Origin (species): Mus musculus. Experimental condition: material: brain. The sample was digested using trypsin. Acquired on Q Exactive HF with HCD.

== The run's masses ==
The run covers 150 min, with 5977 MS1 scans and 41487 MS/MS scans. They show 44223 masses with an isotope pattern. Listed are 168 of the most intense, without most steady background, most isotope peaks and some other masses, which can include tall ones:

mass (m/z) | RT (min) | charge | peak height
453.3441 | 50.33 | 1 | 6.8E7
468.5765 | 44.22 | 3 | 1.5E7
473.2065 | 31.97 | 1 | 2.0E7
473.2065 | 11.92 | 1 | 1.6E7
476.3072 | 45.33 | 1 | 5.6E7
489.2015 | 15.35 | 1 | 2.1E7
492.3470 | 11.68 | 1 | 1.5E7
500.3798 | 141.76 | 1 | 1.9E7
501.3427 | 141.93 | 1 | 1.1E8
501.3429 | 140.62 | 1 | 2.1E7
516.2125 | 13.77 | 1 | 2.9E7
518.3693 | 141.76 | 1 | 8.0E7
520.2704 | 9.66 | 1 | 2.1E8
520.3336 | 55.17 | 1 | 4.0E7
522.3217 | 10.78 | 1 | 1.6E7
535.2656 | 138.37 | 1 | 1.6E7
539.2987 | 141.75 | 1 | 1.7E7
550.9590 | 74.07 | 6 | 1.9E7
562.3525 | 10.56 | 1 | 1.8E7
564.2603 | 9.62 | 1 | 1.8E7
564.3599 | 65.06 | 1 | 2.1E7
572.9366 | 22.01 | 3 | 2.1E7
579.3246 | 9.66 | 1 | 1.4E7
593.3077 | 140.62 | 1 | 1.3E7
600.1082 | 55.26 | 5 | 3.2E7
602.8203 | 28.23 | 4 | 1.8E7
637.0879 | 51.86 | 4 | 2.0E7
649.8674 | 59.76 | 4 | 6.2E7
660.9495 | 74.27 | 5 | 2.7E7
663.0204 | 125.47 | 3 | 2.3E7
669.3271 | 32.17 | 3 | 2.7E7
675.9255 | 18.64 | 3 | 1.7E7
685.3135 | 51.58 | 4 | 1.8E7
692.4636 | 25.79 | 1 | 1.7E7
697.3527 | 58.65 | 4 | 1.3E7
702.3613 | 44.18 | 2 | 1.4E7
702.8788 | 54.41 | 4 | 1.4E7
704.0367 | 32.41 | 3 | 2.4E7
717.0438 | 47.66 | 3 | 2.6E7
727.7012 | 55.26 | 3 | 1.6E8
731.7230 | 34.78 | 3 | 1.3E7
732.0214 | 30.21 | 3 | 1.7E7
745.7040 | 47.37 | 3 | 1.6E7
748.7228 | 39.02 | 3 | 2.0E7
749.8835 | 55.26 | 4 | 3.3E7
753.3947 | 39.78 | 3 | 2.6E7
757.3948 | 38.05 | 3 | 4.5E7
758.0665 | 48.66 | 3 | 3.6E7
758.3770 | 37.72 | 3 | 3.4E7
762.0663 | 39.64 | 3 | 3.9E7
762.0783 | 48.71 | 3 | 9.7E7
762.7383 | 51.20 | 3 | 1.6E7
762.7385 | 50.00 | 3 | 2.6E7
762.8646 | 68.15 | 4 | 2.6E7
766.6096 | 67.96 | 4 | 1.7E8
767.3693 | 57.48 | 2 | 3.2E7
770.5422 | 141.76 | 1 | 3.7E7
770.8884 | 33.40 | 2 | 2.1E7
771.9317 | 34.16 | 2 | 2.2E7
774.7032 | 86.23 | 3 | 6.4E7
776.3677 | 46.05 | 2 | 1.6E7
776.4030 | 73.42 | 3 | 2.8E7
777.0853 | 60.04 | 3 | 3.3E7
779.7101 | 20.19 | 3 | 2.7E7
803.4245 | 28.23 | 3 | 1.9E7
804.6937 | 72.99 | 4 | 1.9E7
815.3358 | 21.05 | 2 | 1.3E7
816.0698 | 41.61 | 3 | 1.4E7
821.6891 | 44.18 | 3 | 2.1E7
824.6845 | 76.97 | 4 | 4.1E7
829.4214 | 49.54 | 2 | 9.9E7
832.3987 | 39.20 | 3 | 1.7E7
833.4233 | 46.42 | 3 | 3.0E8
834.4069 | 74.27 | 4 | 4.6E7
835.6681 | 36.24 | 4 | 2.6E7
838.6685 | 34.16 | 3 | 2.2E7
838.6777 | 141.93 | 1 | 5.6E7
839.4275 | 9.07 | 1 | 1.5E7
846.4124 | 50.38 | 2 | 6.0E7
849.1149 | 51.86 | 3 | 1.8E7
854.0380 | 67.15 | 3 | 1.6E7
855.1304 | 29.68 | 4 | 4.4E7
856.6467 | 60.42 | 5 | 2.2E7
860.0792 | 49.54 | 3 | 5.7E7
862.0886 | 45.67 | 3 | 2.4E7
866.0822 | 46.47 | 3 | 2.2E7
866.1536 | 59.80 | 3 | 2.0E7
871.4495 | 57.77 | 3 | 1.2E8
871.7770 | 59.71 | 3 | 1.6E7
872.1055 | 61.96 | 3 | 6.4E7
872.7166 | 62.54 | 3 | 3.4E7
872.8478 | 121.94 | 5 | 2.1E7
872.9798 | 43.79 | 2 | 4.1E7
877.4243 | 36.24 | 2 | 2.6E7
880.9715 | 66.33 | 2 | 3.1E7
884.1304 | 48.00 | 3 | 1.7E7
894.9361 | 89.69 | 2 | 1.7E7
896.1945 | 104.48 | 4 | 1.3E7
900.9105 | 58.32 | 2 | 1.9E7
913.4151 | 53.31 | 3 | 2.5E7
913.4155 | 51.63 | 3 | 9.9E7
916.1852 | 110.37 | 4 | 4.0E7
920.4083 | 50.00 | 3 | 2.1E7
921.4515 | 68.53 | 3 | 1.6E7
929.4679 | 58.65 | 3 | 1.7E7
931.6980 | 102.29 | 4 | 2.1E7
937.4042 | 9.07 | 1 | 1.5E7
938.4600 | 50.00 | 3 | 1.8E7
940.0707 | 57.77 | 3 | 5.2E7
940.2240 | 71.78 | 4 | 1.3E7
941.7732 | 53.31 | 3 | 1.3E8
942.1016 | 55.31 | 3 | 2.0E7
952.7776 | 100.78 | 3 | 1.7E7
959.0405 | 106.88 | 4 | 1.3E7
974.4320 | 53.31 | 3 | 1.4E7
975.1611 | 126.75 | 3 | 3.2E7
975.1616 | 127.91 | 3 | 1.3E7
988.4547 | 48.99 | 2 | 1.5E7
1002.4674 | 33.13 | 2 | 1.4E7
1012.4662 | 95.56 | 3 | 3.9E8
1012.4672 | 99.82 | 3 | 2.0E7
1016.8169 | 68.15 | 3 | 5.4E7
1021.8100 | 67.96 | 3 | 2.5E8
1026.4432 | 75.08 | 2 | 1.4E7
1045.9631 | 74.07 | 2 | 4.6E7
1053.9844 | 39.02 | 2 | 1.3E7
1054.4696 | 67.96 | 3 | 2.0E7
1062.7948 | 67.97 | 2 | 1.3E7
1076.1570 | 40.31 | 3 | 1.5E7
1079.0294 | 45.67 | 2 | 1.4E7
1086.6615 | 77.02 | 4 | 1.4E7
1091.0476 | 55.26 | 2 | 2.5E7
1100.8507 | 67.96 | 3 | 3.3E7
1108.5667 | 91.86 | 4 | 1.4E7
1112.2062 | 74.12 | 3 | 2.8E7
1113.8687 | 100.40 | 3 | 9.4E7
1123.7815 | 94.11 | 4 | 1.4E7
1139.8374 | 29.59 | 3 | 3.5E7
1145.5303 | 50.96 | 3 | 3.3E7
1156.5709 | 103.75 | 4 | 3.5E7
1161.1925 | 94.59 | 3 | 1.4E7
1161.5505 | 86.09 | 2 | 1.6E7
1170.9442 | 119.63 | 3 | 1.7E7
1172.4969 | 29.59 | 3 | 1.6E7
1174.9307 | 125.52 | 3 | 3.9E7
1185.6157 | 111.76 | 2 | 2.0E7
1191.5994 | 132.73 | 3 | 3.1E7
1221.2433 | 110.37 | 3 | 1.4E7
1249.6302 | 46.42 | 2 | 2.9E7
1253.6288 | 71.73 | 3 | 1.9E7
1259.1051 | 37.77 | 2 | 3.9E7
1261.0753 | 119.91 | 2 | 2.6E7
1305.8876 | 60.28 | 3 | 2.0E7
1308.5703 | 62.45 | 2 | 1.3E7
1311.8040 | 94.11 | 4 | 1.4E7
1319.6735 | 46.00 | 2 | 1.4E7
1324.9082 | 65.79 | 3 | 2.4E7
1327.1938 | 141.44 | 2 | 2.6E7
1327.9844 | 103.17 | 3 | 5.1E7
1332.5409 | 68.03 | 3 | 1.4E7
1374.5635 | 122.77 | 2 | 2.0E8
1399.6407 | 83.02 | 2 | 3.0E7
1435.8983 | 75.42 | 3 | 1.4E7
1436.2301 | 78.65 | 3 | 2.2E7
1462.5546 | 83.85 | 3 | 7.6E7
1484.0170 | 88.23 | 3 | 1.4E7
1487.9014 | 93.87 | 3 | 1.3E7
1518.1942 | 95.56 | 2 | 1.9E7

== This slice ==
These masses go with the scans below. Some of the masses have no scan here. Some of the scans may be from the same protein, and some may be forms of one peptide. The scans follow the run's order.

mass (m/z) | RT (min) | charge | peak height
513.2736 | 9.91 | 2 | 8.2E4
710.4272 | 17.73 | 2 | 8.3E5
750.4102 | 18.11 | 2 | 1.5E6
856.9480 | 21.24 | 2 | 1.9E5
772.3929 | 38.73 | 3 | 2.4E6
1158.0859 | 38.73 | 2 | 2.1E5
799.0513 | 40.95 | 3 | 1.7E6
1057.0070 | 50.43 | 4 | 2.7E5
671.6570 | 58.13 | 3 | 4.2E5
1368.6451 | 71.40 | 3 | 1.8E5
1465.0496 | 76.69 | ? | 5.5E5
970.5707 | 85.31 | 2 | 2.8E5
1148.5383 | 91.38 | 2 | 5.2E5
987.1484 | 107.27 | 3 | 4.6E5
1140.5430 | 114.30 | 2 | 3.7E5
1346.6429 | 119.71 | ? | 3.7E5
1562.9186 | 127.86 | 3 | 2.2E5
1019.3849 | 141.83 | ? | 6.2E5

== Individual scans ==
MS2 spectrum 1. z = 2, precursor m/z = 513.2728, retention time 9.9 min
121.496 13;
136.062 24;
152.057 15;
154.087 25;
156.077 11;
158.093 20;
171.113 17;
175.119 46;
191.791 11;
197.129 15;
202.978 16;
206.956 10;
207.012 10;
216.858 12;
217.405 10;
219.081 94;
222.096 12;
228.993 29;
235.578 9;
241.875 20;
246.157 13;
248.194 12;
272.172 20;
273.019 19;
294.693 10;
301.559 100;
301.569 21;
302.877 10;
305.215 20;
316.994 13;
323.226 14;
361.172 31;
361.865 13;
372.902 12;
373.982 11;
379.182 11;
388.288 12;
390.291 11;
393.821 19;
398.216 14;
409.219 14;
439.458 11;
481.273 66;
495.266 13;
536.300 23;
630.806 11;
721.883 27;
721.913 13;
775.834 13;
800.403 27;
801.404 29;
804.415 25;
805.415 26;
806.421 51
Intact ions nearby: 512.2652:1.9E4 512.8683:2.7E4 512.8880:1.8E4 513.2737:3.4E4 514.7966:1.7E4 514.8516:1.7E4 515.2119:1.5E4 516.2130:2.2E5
Top hit: [+304.2071]-SGSPM[+15.9949]AR
Probability: 35%
Close rivals: n/a
Explained peaks: 158.093 y1-NH3; 175.119 y1; 246.157 y2; 305.215 tag ion; 481.273 prec-CH4SO^2; 536.300 b3

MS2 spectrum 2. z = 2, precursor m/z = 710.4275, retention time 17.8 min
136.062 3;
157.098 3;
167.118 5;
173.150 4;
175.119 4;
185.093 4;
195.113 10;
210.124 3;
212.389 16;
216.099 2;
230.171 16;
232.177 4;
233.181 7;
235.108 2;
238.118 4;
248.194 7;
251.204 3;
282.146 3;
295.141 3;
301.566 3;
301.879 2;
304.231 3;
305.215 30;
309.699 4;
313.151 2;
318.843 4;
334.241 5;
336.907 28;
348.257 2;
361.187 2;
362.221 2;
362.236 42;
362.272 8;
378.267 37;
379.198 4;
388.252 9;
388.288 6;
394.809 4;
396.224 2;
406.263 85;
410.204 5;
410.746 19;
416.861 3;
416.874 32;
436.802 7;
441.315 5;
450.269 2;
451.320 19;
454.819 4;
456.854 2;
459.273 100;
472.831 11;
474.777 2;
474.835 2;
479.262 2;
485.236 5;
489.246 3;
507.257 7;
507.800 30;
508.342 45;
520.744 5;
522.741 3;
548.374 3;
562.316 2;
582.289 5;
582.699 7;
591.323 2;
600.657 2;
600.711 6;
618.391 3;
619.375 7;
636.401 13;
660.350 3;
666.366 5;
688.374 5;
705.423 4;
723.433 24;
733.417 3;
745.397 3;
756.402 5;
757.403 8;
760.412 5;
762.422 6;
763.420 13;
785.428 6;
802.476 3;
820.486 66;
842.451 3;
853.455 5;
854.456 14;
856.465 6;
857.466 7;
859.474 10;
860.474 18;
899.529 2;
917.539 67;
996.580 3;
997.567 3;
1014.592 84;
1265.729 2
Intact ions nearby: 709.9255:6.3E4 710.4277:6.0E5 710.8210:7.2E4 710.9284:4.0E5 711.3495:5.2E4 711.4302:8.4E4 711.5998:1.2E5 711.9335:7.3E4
Top hit: [+304.2071]-TPPPSQGK[+304.2071]
Probability: 99%
Close rivals: n/a
Explained peaks: 157.098 internal PS-CO; 167.118 internal PP-CO; 185.093 internal PS; 195.113 internal PP; 216.099 internal SQ; 282.146 internal PPS; 295.141 internal PSQ-H2O; 305.215 tag ion; 313.151 internal PSQ; 362.221 y4^2; 378.267 a1; 379.198 internal PPPS; 406.263 b1; 410.204 internal PPSQ; 410.746 y5^2; 450.269 y6-H2O^2; 451.320 y1; 459.273 y6^2; 507.257 internal PPPSQ; 507.800 y7^2; 508.342 y2; 618.391 y3-H2O; 619.375 y3-NH3; 636.401 y3; 705.423 y4-H2O; 723.433 y4; 802.476 y5-H2O; 820.486 y5; 899.529 y6-H2O; 917.539 y6; 996.580 y7-H2O; 997.567 y7-NH3; 1014.592 y7

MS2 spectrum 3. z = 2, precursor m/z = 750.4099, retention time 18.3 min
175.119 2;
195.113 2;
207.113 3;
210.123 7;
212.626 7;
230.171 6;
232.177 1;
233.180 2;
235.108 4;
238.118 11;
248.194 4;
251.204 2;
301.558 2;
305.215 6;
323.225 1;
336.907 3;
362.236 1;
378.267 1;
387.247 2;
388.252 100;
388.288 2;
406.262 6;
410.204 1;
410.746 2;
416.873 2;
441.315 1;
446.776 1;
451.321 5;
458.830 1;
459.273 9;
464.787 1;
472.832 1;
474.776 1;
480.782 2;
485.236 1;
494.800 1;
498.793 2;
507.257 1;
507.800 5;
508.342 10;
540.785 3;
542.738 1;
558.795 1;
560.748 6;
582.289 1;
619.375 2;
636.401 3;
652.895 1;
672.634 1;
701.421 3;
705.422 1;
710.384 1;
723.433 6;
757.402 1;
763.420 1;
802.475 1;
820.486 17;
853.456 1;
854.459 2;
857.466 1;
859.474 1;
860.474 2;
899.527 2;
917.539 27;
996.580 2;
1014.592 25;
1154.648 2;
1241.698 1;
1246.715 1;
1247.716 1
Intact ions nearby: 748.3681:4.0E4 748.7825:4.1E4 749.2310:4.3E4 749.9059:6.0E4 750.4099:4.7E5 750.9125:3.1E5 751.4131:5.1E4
Against scan 2, this peptide measures about 79.96 Da heavier. Recurring here: that scan's y3, y4, y5, y5^2, y6, y6^2, y7 and y7^2.
Top hit: [+304.2071]-T[+79.9663]PPPSQGK[+304.2071]
Probability: 99%
Close rivals: n/a
Explained peaks: 305.215 tag ion; 410.204 internal PPSQ; 410.746 y5^2; 451.321 y1; 459.273 y6^2; 498.793 y7-H2O^2; 507.257 internal PPPSQ; 507.800 y7^2; 508.342 y2; 619.375 y3-NH3; 636.401 y3; 701.421 prec-H3PO4^2; 705.422 y4-H2O; 723.433 y4; 802.475 y5-H2O; 820.486 y5; 899.527 y6-H2O; 917.539 y6; 996.580 y7-H2O; 1014.592 y7

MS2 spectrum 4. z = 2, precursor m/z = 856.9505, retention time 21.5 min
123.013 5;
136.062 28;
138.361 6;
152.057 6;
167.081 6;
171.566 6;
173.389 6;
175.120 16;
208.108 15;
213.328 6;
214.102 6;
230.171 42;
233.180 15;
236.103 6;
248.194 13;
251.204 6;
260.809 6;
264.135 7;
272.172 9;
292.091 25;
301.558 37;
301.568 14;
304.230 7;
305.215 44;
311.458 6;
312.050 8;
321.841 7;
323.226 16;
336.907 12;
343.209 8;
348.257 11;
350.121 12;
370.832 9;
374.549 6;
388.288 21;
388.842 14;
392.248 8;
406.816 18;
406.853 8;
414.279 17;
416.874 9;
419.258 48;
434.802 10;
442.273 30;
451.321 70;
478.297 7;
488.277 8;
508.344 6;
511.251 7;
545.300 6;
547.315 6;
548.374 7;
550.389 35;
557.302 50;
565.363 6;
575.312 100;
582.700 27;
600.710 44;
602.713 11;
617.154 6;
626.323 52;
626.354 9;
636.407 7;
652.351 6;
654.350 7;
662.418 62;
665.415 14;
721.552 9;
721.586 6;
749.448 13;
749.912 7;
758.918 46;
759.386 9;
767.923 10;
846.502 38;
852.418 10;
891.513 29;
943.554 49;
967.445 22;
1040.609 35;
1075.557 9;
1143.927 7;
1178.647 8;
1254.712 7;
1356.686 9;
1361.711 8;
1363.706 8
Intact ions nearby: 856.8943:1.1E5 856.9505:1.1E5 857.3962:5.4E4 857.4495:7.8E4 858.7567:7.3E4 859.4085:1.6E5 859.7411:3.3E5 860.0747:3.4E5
Top hit: [+304.2071]-NSS[+79.9663]PPPSPNK[+304.2071]
Probability: 80%
Close rivals: [+304.2071]-NS[+79.9663]SPPPSPNK[+304.2071] [15%]
Same sequence; the site is what is uncertain.
Explained peaks (first sequence): 305.215 tag ion; 419.258 b1; 451.321 y1; 478.297 a2; 488.277 b2-H2O; 565.363 y2; 575.312 b3-H3PO4; 662.418 y3; 749.448 y4; 846.502 y5; 943.554 y6; 1040.609 y7

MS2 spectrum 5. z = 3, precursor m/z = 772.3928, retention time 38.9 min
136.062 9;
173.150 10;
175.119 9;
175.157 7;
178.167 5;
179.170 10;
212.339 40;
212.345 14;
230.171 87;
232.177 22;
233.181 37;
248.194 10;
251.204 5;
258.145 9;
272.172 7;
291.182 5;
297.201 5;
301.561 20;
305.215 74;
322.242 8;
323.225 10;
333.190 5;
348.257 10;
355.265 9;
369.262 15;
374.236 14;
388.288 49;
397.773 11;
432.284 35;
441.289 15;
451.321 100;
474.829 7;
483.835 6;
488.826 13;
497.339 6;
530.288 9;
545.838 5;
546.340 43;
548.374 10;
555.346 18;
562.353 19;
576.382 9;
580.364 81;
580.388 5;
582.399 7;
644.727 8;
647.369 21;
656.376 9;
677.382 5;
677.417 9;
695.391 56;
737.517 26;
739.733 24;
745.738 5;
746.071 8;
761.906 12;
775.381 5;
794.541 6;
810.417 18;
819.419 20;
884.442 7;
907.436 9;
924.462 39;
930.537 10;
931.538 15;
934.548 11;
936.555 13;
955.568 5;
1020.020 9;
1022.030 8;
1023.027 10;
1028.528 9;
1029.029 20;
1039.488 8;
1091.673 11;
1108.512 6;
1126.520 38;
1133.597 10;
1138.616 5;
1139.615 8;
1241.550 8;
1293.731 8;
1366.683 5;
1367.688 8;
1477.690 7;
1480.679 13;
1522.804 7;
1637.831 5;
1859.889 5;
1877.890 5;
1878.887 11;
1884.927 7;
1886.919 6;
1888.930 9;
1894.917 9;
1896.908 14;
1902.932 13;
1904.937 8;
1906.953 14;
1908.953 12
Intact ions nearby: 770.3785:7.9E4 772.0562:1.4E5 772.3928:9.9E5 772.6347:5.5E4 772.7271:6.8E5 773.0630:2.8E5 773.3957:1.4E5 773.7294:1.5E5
Top hit: [+304.2071]-K[+304.2071]GS[+79.9663]LDSDNDDEK[+304.2071]
Probability: 99%
Close rivals: n/a
Explained peaks: 305.215 tag ion; 369.262 b1^2; 397.773 b2^2; 432.284 b3-H3PO4^2; 451.321 y1; 488.826 b4-H3PO4^2; 546.340 b5-H3PO4^2; 562.353 y2-H2O; 580.364 y2; 647.369 b7-H3PO4^2; 677.382 y3-H2O; 695.391 y3; 737.517 b1; 739.733 prec-H3PO4^3; 761.906 b9-H3PO4^2; 794.541 b2; 810.417 y4; 819.419 b10-H3PO4^2; 907.436 y5-NH3; 924.462 y5; 1039.488 y6; 1091.673 b5-H3PO4; 1108.512 y7-H2O; 1126.520 y7; 1241.550 y8; 1293.731 b7-H3PO4; 1480.679 y11-H3PO4; 1522.804 b9-H3PO4; 1637.831 b10-H3PO4

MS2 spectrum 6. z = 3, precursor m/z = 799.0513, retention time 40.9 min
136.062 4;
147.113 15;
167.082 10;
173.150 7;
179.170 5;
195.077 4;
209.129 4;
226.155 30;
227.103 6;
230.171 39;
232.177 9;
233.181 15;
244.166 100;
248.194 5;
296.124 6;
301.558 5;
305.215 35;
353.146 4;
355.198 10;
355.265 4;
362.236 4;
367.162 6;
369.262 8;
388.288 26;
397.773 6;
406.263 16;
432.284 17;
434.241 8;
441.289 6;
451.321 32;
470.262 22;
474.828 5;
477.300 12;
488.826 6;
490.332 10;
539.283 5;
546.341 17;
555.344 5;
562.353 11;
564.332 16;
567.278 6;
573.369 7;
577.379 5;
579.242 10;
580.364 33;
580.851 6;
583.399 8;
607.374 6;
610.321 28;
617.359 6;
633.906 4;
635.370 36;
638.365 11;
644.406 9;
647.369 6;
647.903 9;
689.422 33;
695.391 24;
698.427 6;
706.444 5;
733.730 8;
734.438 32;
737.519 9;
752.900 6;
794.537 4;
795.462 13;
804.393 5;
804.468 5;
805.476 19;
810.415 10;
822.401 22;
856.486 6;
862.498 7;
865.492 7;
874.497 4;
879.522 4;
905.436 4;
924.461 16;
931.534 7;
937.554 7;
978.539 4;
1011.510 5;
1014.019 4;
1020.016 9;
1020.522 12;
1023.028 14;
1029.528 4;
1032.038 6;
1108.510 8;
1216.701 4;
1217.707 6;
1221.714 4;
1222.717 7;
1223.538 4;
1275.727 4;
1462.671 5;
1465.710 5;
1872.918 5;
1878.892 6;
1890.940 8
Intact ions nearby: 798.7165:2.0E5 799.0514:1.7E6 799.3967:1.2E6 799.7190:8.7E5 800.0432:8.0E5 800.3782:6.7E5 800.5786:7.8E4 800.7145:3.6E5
Relative to scan 5, this peptide measures about 79.98 Da heavier. The peaks in common include that scan's b1^2, b2, b2^2, y1, y2, y3, y4 and y5.
Top hit: [+304.2071]-K[+304.2071]GS[+79.9663]LDS[+79.9663]DNDDEK[+304.2071]
Probability: 99%
Close rivals: n/a
Explained peaks: 305.215 tag ion; 369.262 b1^2; 397.773 b2^2; 432.284 b3-H3PO4^2; 451.321 y1; 488.826 b4-H3PO4^2; 546.341 b5-H3PO4^2; 562.353 y2-H2O; 580.364 y2; 695.391 y3; 737.519 b1; 794.537 b2; 810.415 y4; 924.461 y5; 1108.510 y7-H3PO4; 1223.538 y8-H3PO4

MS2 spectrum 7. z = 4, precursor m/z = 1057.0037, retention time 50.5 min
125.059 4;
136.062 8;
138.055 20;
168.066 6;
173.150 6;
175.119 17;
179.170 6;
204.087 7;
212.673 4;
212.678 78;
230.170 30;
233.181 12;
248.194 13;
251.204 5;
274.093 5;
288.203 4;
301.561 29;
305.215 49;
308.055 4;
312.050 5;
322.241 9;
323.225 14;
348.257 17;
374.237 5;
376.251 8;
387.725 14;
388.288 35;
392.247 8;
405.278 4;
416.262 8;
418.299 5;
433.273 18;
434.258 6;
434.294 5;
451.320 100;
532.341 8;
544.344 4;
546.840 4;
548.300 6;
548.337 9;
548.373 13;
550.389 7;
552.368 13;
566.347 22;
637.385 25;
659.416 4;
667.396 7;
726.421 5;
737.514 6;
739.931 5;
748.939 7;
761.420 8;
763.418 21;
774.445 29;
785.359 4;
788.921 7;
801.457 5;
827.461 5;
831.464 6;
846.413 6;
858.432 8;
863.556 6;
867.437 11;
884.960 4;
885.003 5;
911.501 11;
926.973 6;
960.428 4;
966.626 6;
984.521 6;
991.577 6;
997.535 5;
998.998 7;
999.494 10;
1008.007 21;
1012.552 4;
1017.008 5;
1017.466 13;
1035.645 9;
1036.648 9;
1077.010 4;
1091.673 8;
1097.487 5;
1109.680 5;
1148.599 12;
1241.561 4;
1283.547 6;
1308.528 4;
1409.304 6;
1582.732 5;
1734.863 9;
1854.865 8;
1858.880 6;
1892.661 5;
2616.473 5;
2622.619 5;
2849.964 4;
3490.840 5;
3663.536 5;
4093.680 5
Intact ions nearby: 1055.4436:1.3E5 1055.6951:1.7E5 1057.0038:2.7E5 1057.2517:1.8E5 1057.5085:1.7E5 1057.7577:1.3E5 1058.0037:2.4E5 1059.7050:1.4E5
Top hit: [+304.2071]-K[+304.2071]GS[+79.9663]LDS[+79.9663]DNDDEK[+304.2071]DPQHSSNATHHADK[+304.2071]
Probability: 40%
Close rivals: [+304.2071]-K[+304.2071]GSLDS[+79.9663]DNDDEK[+304.2071]DPQHS[+79.9663]SNATHHADK[+304.2071] [25%]; [+304.2071]-K[+304.2071]GSLDS[+79.9663]DNDDEK[+304.2071]DPQHSS[+79.9663]NATHHADK[+304.2071] [20%]
Same sequence; the site is what is uncertain.
Explained peaks (first sequence): 305.215 tag ion; 387.725 y4^2; 434.294 y1-NH3; 451.320 y1; 548.337 y2-H2O; 566.347 y2; 637.385 y3; 737.514 b1; 774.445 y4; 858.432 y13-H2O^2; 863.556 b3-H3PO4; 867.437 y13^2; 911.501 y5; 1012.552 y6; 1091.673 b5-H3PO4

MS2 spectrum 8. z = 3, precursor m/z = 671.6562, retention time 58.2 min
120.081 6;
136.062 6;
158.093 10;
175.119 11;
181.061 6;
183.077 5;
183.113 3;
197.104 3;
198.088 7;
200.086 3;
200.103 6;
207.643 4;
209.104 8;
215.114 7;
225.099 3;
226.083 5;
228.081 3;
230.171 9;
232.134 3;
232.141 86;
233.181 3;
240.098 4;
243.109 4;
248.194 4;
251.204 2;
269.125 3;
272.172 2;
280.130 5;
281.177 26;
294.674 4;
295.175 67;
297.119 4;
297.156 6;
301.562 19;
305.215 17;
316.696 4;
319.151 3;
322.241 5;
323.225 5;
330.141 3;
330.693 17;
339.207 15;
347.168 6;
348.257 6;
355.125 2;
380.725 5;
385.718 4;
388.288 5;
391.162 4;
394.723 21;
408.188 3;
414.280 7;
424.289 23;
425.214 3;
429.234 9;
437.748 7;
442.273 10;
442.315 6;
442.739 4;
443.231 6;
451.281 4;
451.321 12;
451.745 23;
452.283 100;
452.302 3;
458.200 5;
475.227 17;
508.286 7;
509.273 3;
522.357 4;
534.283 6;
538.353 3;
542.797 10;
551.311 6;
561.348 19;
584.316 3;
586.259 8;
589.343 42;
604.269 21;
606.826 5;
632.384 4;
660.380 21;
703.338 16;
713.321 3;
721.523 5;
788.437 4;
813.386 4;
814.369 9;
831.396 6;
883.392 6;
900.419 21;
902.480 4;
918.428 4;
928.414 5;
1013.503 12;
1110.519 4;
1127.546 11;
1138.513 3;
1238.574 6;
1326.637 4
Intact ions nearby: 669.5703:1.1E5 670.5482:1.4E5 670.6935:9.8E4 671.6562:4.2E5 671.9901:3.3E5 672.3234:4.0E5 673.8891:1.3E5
Top hit: [+304.2071]-FHAQNLS[+79.9663]QVEQDGR
Probability: 99%
Close rivals: n/a
Explained peaks: 120.081 imm. F; 158.093 y1-NH3; 175.119 y1; 200.103 internal AQ; 209.104 internal HA; 215.114 y2-NH3; 232.141 y2; 243.109 internal QN; 295.175 b2^2; 305.215 tag ion; 330.141 y3-NH3; 330.693 b3^2; 347.168 y3; 385.718 b4-H2O^2; 394.723 b4^2; 424.289 a1; 442.739 b5-H2O^2; 443.231 b5-NH3^2; 451.745 b5^2; 452.283 b1; 458.200 y4-NH3; 475.227 y4; 508.286 b6^2; 542.797 b7-H3PO4^2; 561.348 a2; 586.259 y5-H2O; 589.343 b2; 604.269 y5; 606.826 b8-H3PO4^2; 632.384 a3; 660.380 b3; 703.338 y6; 788.437 b4; 813.386 y7-H2O; 814.369 y7-NH3; 831.396 y7; 900.419 y8-H3PO4; 902.480 b5; 1013.503 y9-H3PO4; 1127.546 y10-H3PO4; 1326.637 y12-H3PO4

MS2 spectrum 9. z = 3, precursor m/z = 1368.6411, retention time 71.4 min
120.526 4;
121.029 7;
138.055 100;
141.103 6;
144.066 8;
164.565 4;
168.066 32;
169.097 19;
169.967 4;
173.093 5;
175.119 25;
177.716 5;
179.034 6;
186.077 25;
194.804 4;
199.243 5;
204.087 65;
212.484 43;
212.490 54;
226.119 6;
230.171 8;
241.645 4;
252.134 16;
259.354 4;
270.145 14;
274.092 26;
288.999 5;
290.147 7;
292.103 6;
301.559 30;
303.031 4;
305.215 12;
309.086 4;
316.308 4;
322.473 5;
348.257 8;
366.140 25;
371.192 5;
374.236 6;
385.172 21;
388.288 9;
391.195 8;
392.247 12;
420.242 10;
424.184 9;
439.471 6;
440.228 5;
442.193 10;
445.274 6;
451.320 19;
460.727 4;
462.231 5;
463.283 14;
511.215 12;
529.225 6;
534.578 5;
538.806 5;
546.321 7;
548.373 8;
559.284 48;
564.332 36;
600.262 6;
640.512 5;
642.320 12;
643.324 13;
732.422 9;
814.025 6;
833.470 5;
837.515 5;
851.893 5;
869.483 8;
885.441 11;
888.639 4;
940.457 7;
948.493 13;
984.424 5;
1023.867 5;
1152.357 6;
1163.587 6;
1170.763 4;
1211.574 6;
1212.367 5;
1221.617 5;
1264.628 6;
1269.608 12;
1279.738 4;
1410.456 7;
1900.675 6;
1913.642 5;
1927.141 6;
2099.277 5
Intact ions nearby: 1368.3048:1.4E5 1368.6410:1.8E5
Top hit: [+304.2071]-SATPATDGSATPATDGSVTPATDGSITPATDGSVT[+79.9663]PATDR as its M+2 isotope
Probability: 85%
Close rivals: n/a
Explained peaks: 175.119 y1; 252.134 internal ATP-H2O; 270.145 internal ATP; 290.147 y2; 305.215 tag ion; 371.192 internal TPAT; 385.172 internal PATD; 391.195 y3; 392.247 b1; 442.193 internal PATDG; 445.274 b2-H2O; 462.231 y4; 463.283 b2; 529.225 internal PATDGS; 546.321 b3-H2O; 559.284 y5; 564.332 b3; 642.320 y6-H3PO4; 643.324 y6-H3PO4 M+1; 732.422 b5; 833.470 b6; 885.441 y9-H3PO4; 948.493 b7; 1163.587 b10; 1264.628 b11; 1269.608 y13-H3PO4

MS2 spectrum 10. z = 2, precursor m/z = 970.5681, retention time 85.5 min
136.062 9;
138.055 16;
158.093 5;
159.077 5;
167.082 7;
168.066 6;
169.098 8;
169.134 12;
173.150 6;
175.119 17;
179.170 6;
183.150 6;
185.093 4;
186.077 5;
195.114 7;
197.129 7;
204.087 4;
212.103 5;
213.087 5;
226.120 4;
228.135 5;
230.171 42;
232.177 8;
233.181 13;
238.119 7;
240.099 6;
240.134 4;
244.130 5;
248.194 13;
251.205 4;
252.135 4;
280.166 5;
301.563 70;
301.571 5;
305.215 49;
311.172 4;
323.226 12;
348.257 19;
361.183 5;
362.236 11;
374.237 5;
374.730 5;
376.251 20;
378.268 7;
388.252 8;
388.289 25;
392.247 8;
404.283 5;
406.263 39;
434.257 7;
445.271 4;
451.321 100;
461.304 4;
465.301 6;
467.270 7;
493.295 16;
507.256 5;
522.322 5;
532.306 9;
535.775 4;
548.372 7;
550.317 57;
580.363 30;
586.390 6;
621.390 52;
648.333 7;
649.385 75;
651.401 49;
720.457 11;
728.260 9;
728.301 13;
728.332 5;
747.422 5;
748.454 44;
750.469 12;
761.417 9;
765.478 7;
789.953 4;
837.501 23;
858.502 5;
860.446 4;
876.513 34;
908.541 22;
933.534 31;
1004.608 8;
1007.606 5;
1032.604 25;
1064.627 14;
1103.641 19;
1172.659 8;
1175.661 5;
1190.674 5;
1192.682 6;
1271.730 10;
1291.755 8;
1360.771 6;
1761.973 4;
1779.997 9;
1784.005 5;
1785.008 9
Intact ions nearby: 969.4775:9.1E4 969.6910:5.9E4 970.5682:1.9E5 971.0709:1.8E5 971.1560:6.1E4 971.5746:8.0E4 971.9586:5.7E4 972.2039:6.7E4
Top hit: [+304.2071]-TSGVVQGVASVAEK[+304.2071]
Probability: 99%
Close rivals: n/a
Explained peaks: 159.077 internal AS; 226.120 internal SGV-H2O; 228.135 internal VQ; 244.130 internal SGV; 305.215 tag ion; 378.268 a1; 406.263 b1; 451.321 y1; 465.301 a2; 493.295 b2; 522.322 a3; 532.306 b3-H2O; 550.317 b3; 580.363 y2; 621.390 a4; 649.385 b4; 651.401 y3; 720.457 a5; 748.454 b5; 750.469 y4; 837.501 y5; 858.502 b6-H2O; 876.513 b6; 908.541 y6; 933.534 b7; 1004.608 a8; 1007.606 y7; 1032.604 b8; 1064.627 y8; 1103.641 b9; 1172.659 b10-H2O; 1175.661 y9-NH3; 1190.674 b10; 1192.682 y9; 1271.730 b11-H2O; 1291.755 y10; 1360.771 b12

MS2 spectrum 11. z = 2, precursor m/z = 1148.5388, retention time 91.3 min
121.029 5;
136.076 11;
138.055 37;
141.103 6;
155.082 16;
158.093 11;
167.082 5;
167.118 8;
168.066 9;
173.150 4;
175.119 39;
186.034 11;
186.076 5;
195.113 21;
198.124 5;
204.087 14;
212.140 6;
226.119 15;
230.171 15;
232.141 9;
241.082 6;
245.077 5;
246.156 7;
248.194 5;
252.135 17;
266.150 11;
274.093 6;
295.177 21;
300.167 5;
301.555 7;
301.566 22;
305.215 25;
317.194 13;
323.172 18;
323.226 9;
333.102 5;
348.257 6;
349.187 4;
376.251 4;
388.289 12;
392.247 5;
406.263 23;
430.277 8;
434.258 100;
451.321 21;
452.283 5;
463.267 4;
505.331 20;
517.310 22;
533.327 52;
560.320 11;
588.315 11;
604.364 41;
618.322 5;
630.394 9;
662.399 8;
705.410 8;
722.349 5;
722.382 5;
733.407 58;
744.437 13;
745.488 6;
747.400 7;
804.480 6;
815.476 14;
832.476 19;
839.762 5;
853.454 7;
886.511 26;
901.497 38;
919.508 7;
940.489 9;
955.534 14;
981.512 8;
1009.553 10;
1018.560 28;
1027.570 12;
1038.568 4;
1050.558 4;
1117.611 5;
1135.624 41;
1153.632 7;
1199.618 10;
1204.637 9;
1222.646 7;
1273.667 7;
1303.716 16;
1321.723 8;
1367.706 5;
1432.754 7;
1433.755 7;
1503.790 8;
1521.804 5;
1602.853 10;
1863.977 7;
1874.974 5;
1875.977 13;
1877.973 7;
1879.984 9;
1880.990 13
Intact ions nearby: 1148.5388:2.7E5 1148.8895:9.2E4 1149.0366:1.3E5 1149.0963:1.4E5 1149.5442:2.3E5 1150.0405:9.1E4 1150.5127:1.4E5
Top hit: [+304.2071]-EVAEVS[+79.9663]PM[+15.9949]S[+79.9663]AANISIAAR
Probability: 99%
Close rivals: n/a
Explained peaks: 158.093 y1-NH3; 175.119 y1; 246.156 y2; 300.167 y3-NH3; 305.215 tag ion; 317.194 y3; 406.263 a1; 430.277 y4; 434.258 b1; 505.331 a2; 517.310 y5; 533.327 b2; 604.364 b3; 630.394 y6; 705.410 a4; 733.407 b4; 744.437 y7; 804.480 a5; 815.476 y8; 832.476 b5; 886.511 y9; 901.497 b6-H3PO4; 955.534 y10-H3PO4; 1199.618 y12-H3PO4

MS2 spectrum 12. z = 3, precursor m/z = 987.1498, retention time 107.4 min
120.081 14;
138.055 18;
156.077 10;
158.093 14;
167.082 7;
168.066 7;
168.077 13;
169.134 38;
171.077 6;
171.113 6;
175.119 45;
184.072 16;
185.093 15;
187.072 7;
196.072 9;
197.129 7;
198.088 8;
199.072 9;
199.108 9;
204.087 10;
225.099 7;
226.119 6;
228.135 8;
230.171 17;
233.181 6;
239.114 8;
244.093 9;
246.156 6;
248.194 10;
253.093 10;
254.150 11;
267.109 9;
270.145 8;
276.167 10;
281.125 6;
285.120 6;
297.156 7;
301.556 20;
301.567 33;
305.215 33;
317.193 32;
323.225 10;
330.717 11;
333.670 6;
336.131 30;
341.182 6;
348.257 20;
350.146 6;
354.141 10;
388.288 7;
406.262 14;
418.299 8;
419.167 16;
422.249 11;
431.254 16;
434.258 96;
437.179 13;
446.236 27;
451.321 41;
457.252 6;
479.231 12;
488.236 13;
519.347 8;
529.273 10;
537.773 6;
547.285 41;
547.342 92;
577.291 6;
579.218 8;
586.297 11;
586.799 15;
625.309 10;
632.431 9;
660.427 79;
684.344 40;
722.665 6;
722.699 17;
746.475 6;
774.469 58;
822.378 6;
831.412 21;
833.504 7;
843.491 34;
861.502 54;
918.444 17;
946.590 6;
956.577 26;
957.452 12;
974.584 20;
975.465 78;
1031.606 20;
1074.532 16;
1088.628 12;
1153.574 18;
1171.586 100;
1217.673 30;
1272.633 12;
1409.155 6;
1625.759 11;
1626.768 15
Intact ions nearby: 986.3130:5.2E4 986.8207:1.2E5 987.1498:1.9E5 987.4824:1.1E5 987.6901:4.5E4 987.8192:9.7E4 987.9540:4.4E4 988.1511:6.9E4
Top hit: [+304.2071]-ELLNSLGGESSGGT[+79.9663]TPVGSFHTEAAR as its M+1 isotope
Probability: 35%
Close rivals: [+304.2071]-ELLNSLGGESS[+79.9663]GGTTPVGSFHTEAAR as its M+1 isotope [30%]; [+304.2071]-ELLNSLGGES[+79.9663]SGGTTPVGSFHTEAAR as its M+1 isotope [20%]; [+304.2071]-ELLNSLGGESSGGTT[+79.9663]PVGSFHTEAAR as its M+1 isotope [15%]
Same sequence; the site is what is uncertain.
Explained peaks (first sequence): 120.081 imm. F; 158.093 y1-NH3; 169.134 internal PV-CO; 171.113 internal LG; 175.119 y1; 187.072 internal GE; 197.129 internal PV; 199.108 internal TP; 228.135 internal LN; 239.114 internal HT; 244.093 internal GGE; 246.156 y2; 254.150 internal PVG; 305.215 tag ion; 317.193 y3; 333.670 y6-H2O^2; 341.182 internal PVGS; 406.262 a1; 434.258 b1; 446.236 y4; 479.231 y9-H2O^2; 488.236 y9^2; 519.347 a2; 529.273 y5-H2O; 537.773 y10^2; 547.285 y5; 547.342 b2; 577.291 y11-H2O^2; 586.297 y11^2; 586.799 y11^2 M+1; 625.309 internal PVGSFH; 632.431 a3; 660.427 b3; 684.344 y6; 746.475 a4; 774.469 b4; 831.412 y7; 833.504 a5; 843.491 b5-H2O; 861.502 b5; 918.444 y8; 946.590 a6; 956.577 b6-H2O; 957.452 y9-H2O; 974.584 b6; 975.465 y9; 1031.606 b7; 1074.532 y10; 1088.628 b8; 1153.574 y11-H2O; 1171.586 y11; 1217.673 b9; 1272.633 y12

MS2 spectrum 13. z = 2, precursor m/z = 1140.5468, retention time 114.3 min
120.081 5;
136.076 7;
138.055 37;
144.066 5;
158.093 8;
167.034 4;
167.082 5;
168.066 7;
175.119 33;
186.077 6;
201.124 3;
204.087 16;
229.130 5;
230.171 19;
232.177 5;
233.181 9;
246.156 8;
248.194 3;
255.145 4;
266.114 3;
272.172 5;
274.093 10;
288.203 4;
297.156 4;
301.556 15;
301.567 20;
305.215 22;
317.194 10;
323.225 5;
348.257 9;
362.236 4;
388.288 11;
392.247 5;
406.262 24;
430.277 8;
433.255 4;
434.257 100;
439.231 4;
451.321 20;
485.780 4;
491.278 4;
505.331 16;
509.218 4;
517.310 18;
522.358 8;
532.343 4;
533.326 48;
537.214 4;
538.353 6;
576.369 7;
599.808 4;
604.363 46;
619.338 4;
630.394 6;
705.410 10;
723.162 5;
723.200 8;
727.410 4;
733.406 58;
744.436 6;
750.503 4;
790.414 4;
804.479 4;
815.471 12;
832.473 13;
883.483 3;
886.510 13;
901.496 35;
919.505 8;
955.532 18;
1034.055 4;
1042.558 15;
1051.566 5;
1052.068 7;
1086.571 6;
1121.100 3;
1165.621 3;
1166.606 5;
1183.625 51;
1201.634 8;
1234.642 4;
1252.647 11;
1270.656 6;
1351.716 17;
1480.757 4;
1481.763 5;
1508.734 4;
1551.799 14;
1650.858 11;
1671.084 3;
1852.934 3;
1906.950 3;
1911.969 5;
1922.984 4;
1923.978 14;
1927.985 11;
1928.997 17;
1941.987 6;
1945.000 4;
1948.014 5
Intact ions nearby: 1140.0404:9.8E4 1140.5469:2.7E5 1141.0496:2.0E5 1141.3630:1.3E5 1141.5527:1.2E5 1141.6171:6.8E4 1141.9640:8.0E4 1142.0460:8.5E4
Against scan 11, the neutral mass is about 15.98 Da lighter. Recurring here: that scan's y2, y3, y4, y5, y6, y7, y8 and y9.
Top hit: [+304.2071]-EVAEVS[+79.9663]PMS[+79.9663]AANISIAAR
Probability: 90%
Close rivals: n/a
Explained peaks: 158.093 y1-NH3; 175.119 y1; 201.124 internal IS; 229.130 y2-NH3; 246.156 y2; 305.215 tag ion; 317.194 y3; 406.262 a1; 430.277 y4; 434.257 b1; 505.331 a2; 517.310 y5; 533.326 b2; 576.369 a3; 604.363 b3; 630.394 y6; 705.410 a4; 727.410 y7-NH3; 733.406 b4; 744.436 y7; 804.479 a5; 815.471 y8; 832.473 b5; 886.510 y9; 901.496 b6-H3PO4; 955.532 y10-H3PO4; 1086.571 y11-H3PO4; 1183.625 y12-H3PO4

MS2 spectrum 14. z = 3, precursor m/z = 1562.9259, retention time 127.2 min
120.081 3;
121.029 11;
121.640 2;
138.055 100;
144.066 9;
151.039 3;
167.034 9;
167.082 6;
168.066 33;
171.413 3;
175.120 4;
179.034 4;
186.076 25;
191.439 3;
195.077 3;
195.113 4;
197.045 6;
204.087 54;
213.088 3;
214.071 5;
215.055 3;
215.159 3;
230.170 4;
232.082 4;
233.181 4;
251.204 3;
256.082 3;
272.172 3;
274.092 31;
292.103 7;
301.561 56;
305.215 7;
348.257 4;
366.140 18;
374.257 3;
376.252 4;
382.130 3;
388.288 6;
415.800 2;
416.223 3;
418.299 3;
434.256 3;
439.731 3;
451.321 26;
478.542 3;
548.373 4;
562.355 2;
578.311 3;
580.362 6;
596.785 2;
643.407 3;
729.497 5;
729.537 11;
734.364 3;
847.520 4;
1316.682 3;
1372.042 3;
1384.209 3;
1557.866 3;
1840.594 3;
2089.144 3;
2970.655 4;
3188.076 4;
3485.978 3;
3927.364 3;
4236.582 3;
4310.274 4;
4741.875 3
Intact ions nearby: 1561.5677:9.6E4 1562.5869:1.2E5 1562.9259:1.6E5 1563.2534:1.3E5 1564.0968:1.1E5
Top hit: none found

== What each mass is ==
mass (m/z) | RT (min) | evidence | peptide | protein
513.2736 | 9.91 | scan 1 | [+304.2071]-SGSPM[+15.9949]AR (only a guess) | Mbp, if the peptide is right
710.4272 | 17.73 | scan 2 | [+304.2071]-TPPPSQGK[+304.2071] | Mbp
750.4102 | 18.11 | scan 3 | [+304.2071]-T[+79.9663]PPPSQGK[+304.2071] | Mbp
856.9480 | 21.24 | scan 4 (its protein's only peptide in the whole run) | [+304.2071]-NSS[+79.9663]PPPSPNK[+304.2071] (site uncertain) | Atp2b1 (rests on one peptide)
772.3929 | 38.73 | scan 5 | [+304.2071]-K[+304.2071]GS[+79.9663]LDSDNDDEK[+304.2071] | Slc4a4
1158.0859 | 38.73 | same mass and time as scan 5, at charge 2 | [+304.2071]-K[+304.2071]GS[+79.9663]LDSDNDDEK[+304.2071] | Slc4a4
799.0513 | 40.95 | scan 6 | [+304.2071]-K[+304.2071]GS[+79.9663]LDS[+79.9663]DNDDEK[+304.2071] | Slc4a4
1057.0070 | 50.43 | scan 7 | [+304.2071]-K[+304.2071]GS[+79.9663]LDS[+79.9663]DNDDEK[+304.2071]DPQHSSNATHHADK[+304.2071] (only a guess) | Slc4a4, if the peptide is right
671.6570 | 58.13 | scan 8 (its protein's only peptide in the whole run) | [+304.2071]-FHAQNLS[+79.9663]QVEQDGR | Adrb2 (rests on one peptide)
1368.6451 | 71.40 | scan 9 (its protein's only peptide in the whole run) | [+304.2071]-SATPATDGSATPATDGSVTPATDGSITPATDGSVT[+79.9663]PATDR as its M+2 isotope | Camkv (rests on one peptide)
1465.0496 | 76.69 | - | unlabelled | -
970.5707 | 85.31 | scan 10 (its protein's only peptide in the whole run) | [+304.2071]-TSGVVQGVASVAEK[+304.2071] | Sncb (rests on one peptide)
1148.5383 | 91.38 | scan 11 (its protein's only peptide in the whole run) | [+304.2071]-EVAEVS[+79.9663]PM[+15.9949]S[+79.9663]AANISIAAR | Cacna1b (rests on one peptide)
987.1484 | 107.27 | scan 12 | [+304.2071]-ELLNSLGGESSGGT[+79.9663]TPVGSFHTEAAR as its M+1 isotope (site uncertain) | Arhgef11
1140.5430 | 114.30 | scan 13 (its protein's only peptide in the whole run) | [+304.2071]-EVAEVS[+79.9663]PMS[+79.9663]AANISIAAR | Cacna1b (rests on one peptide)
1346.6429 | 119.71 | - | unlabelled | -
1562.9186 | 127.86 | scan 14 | unlabelled | -
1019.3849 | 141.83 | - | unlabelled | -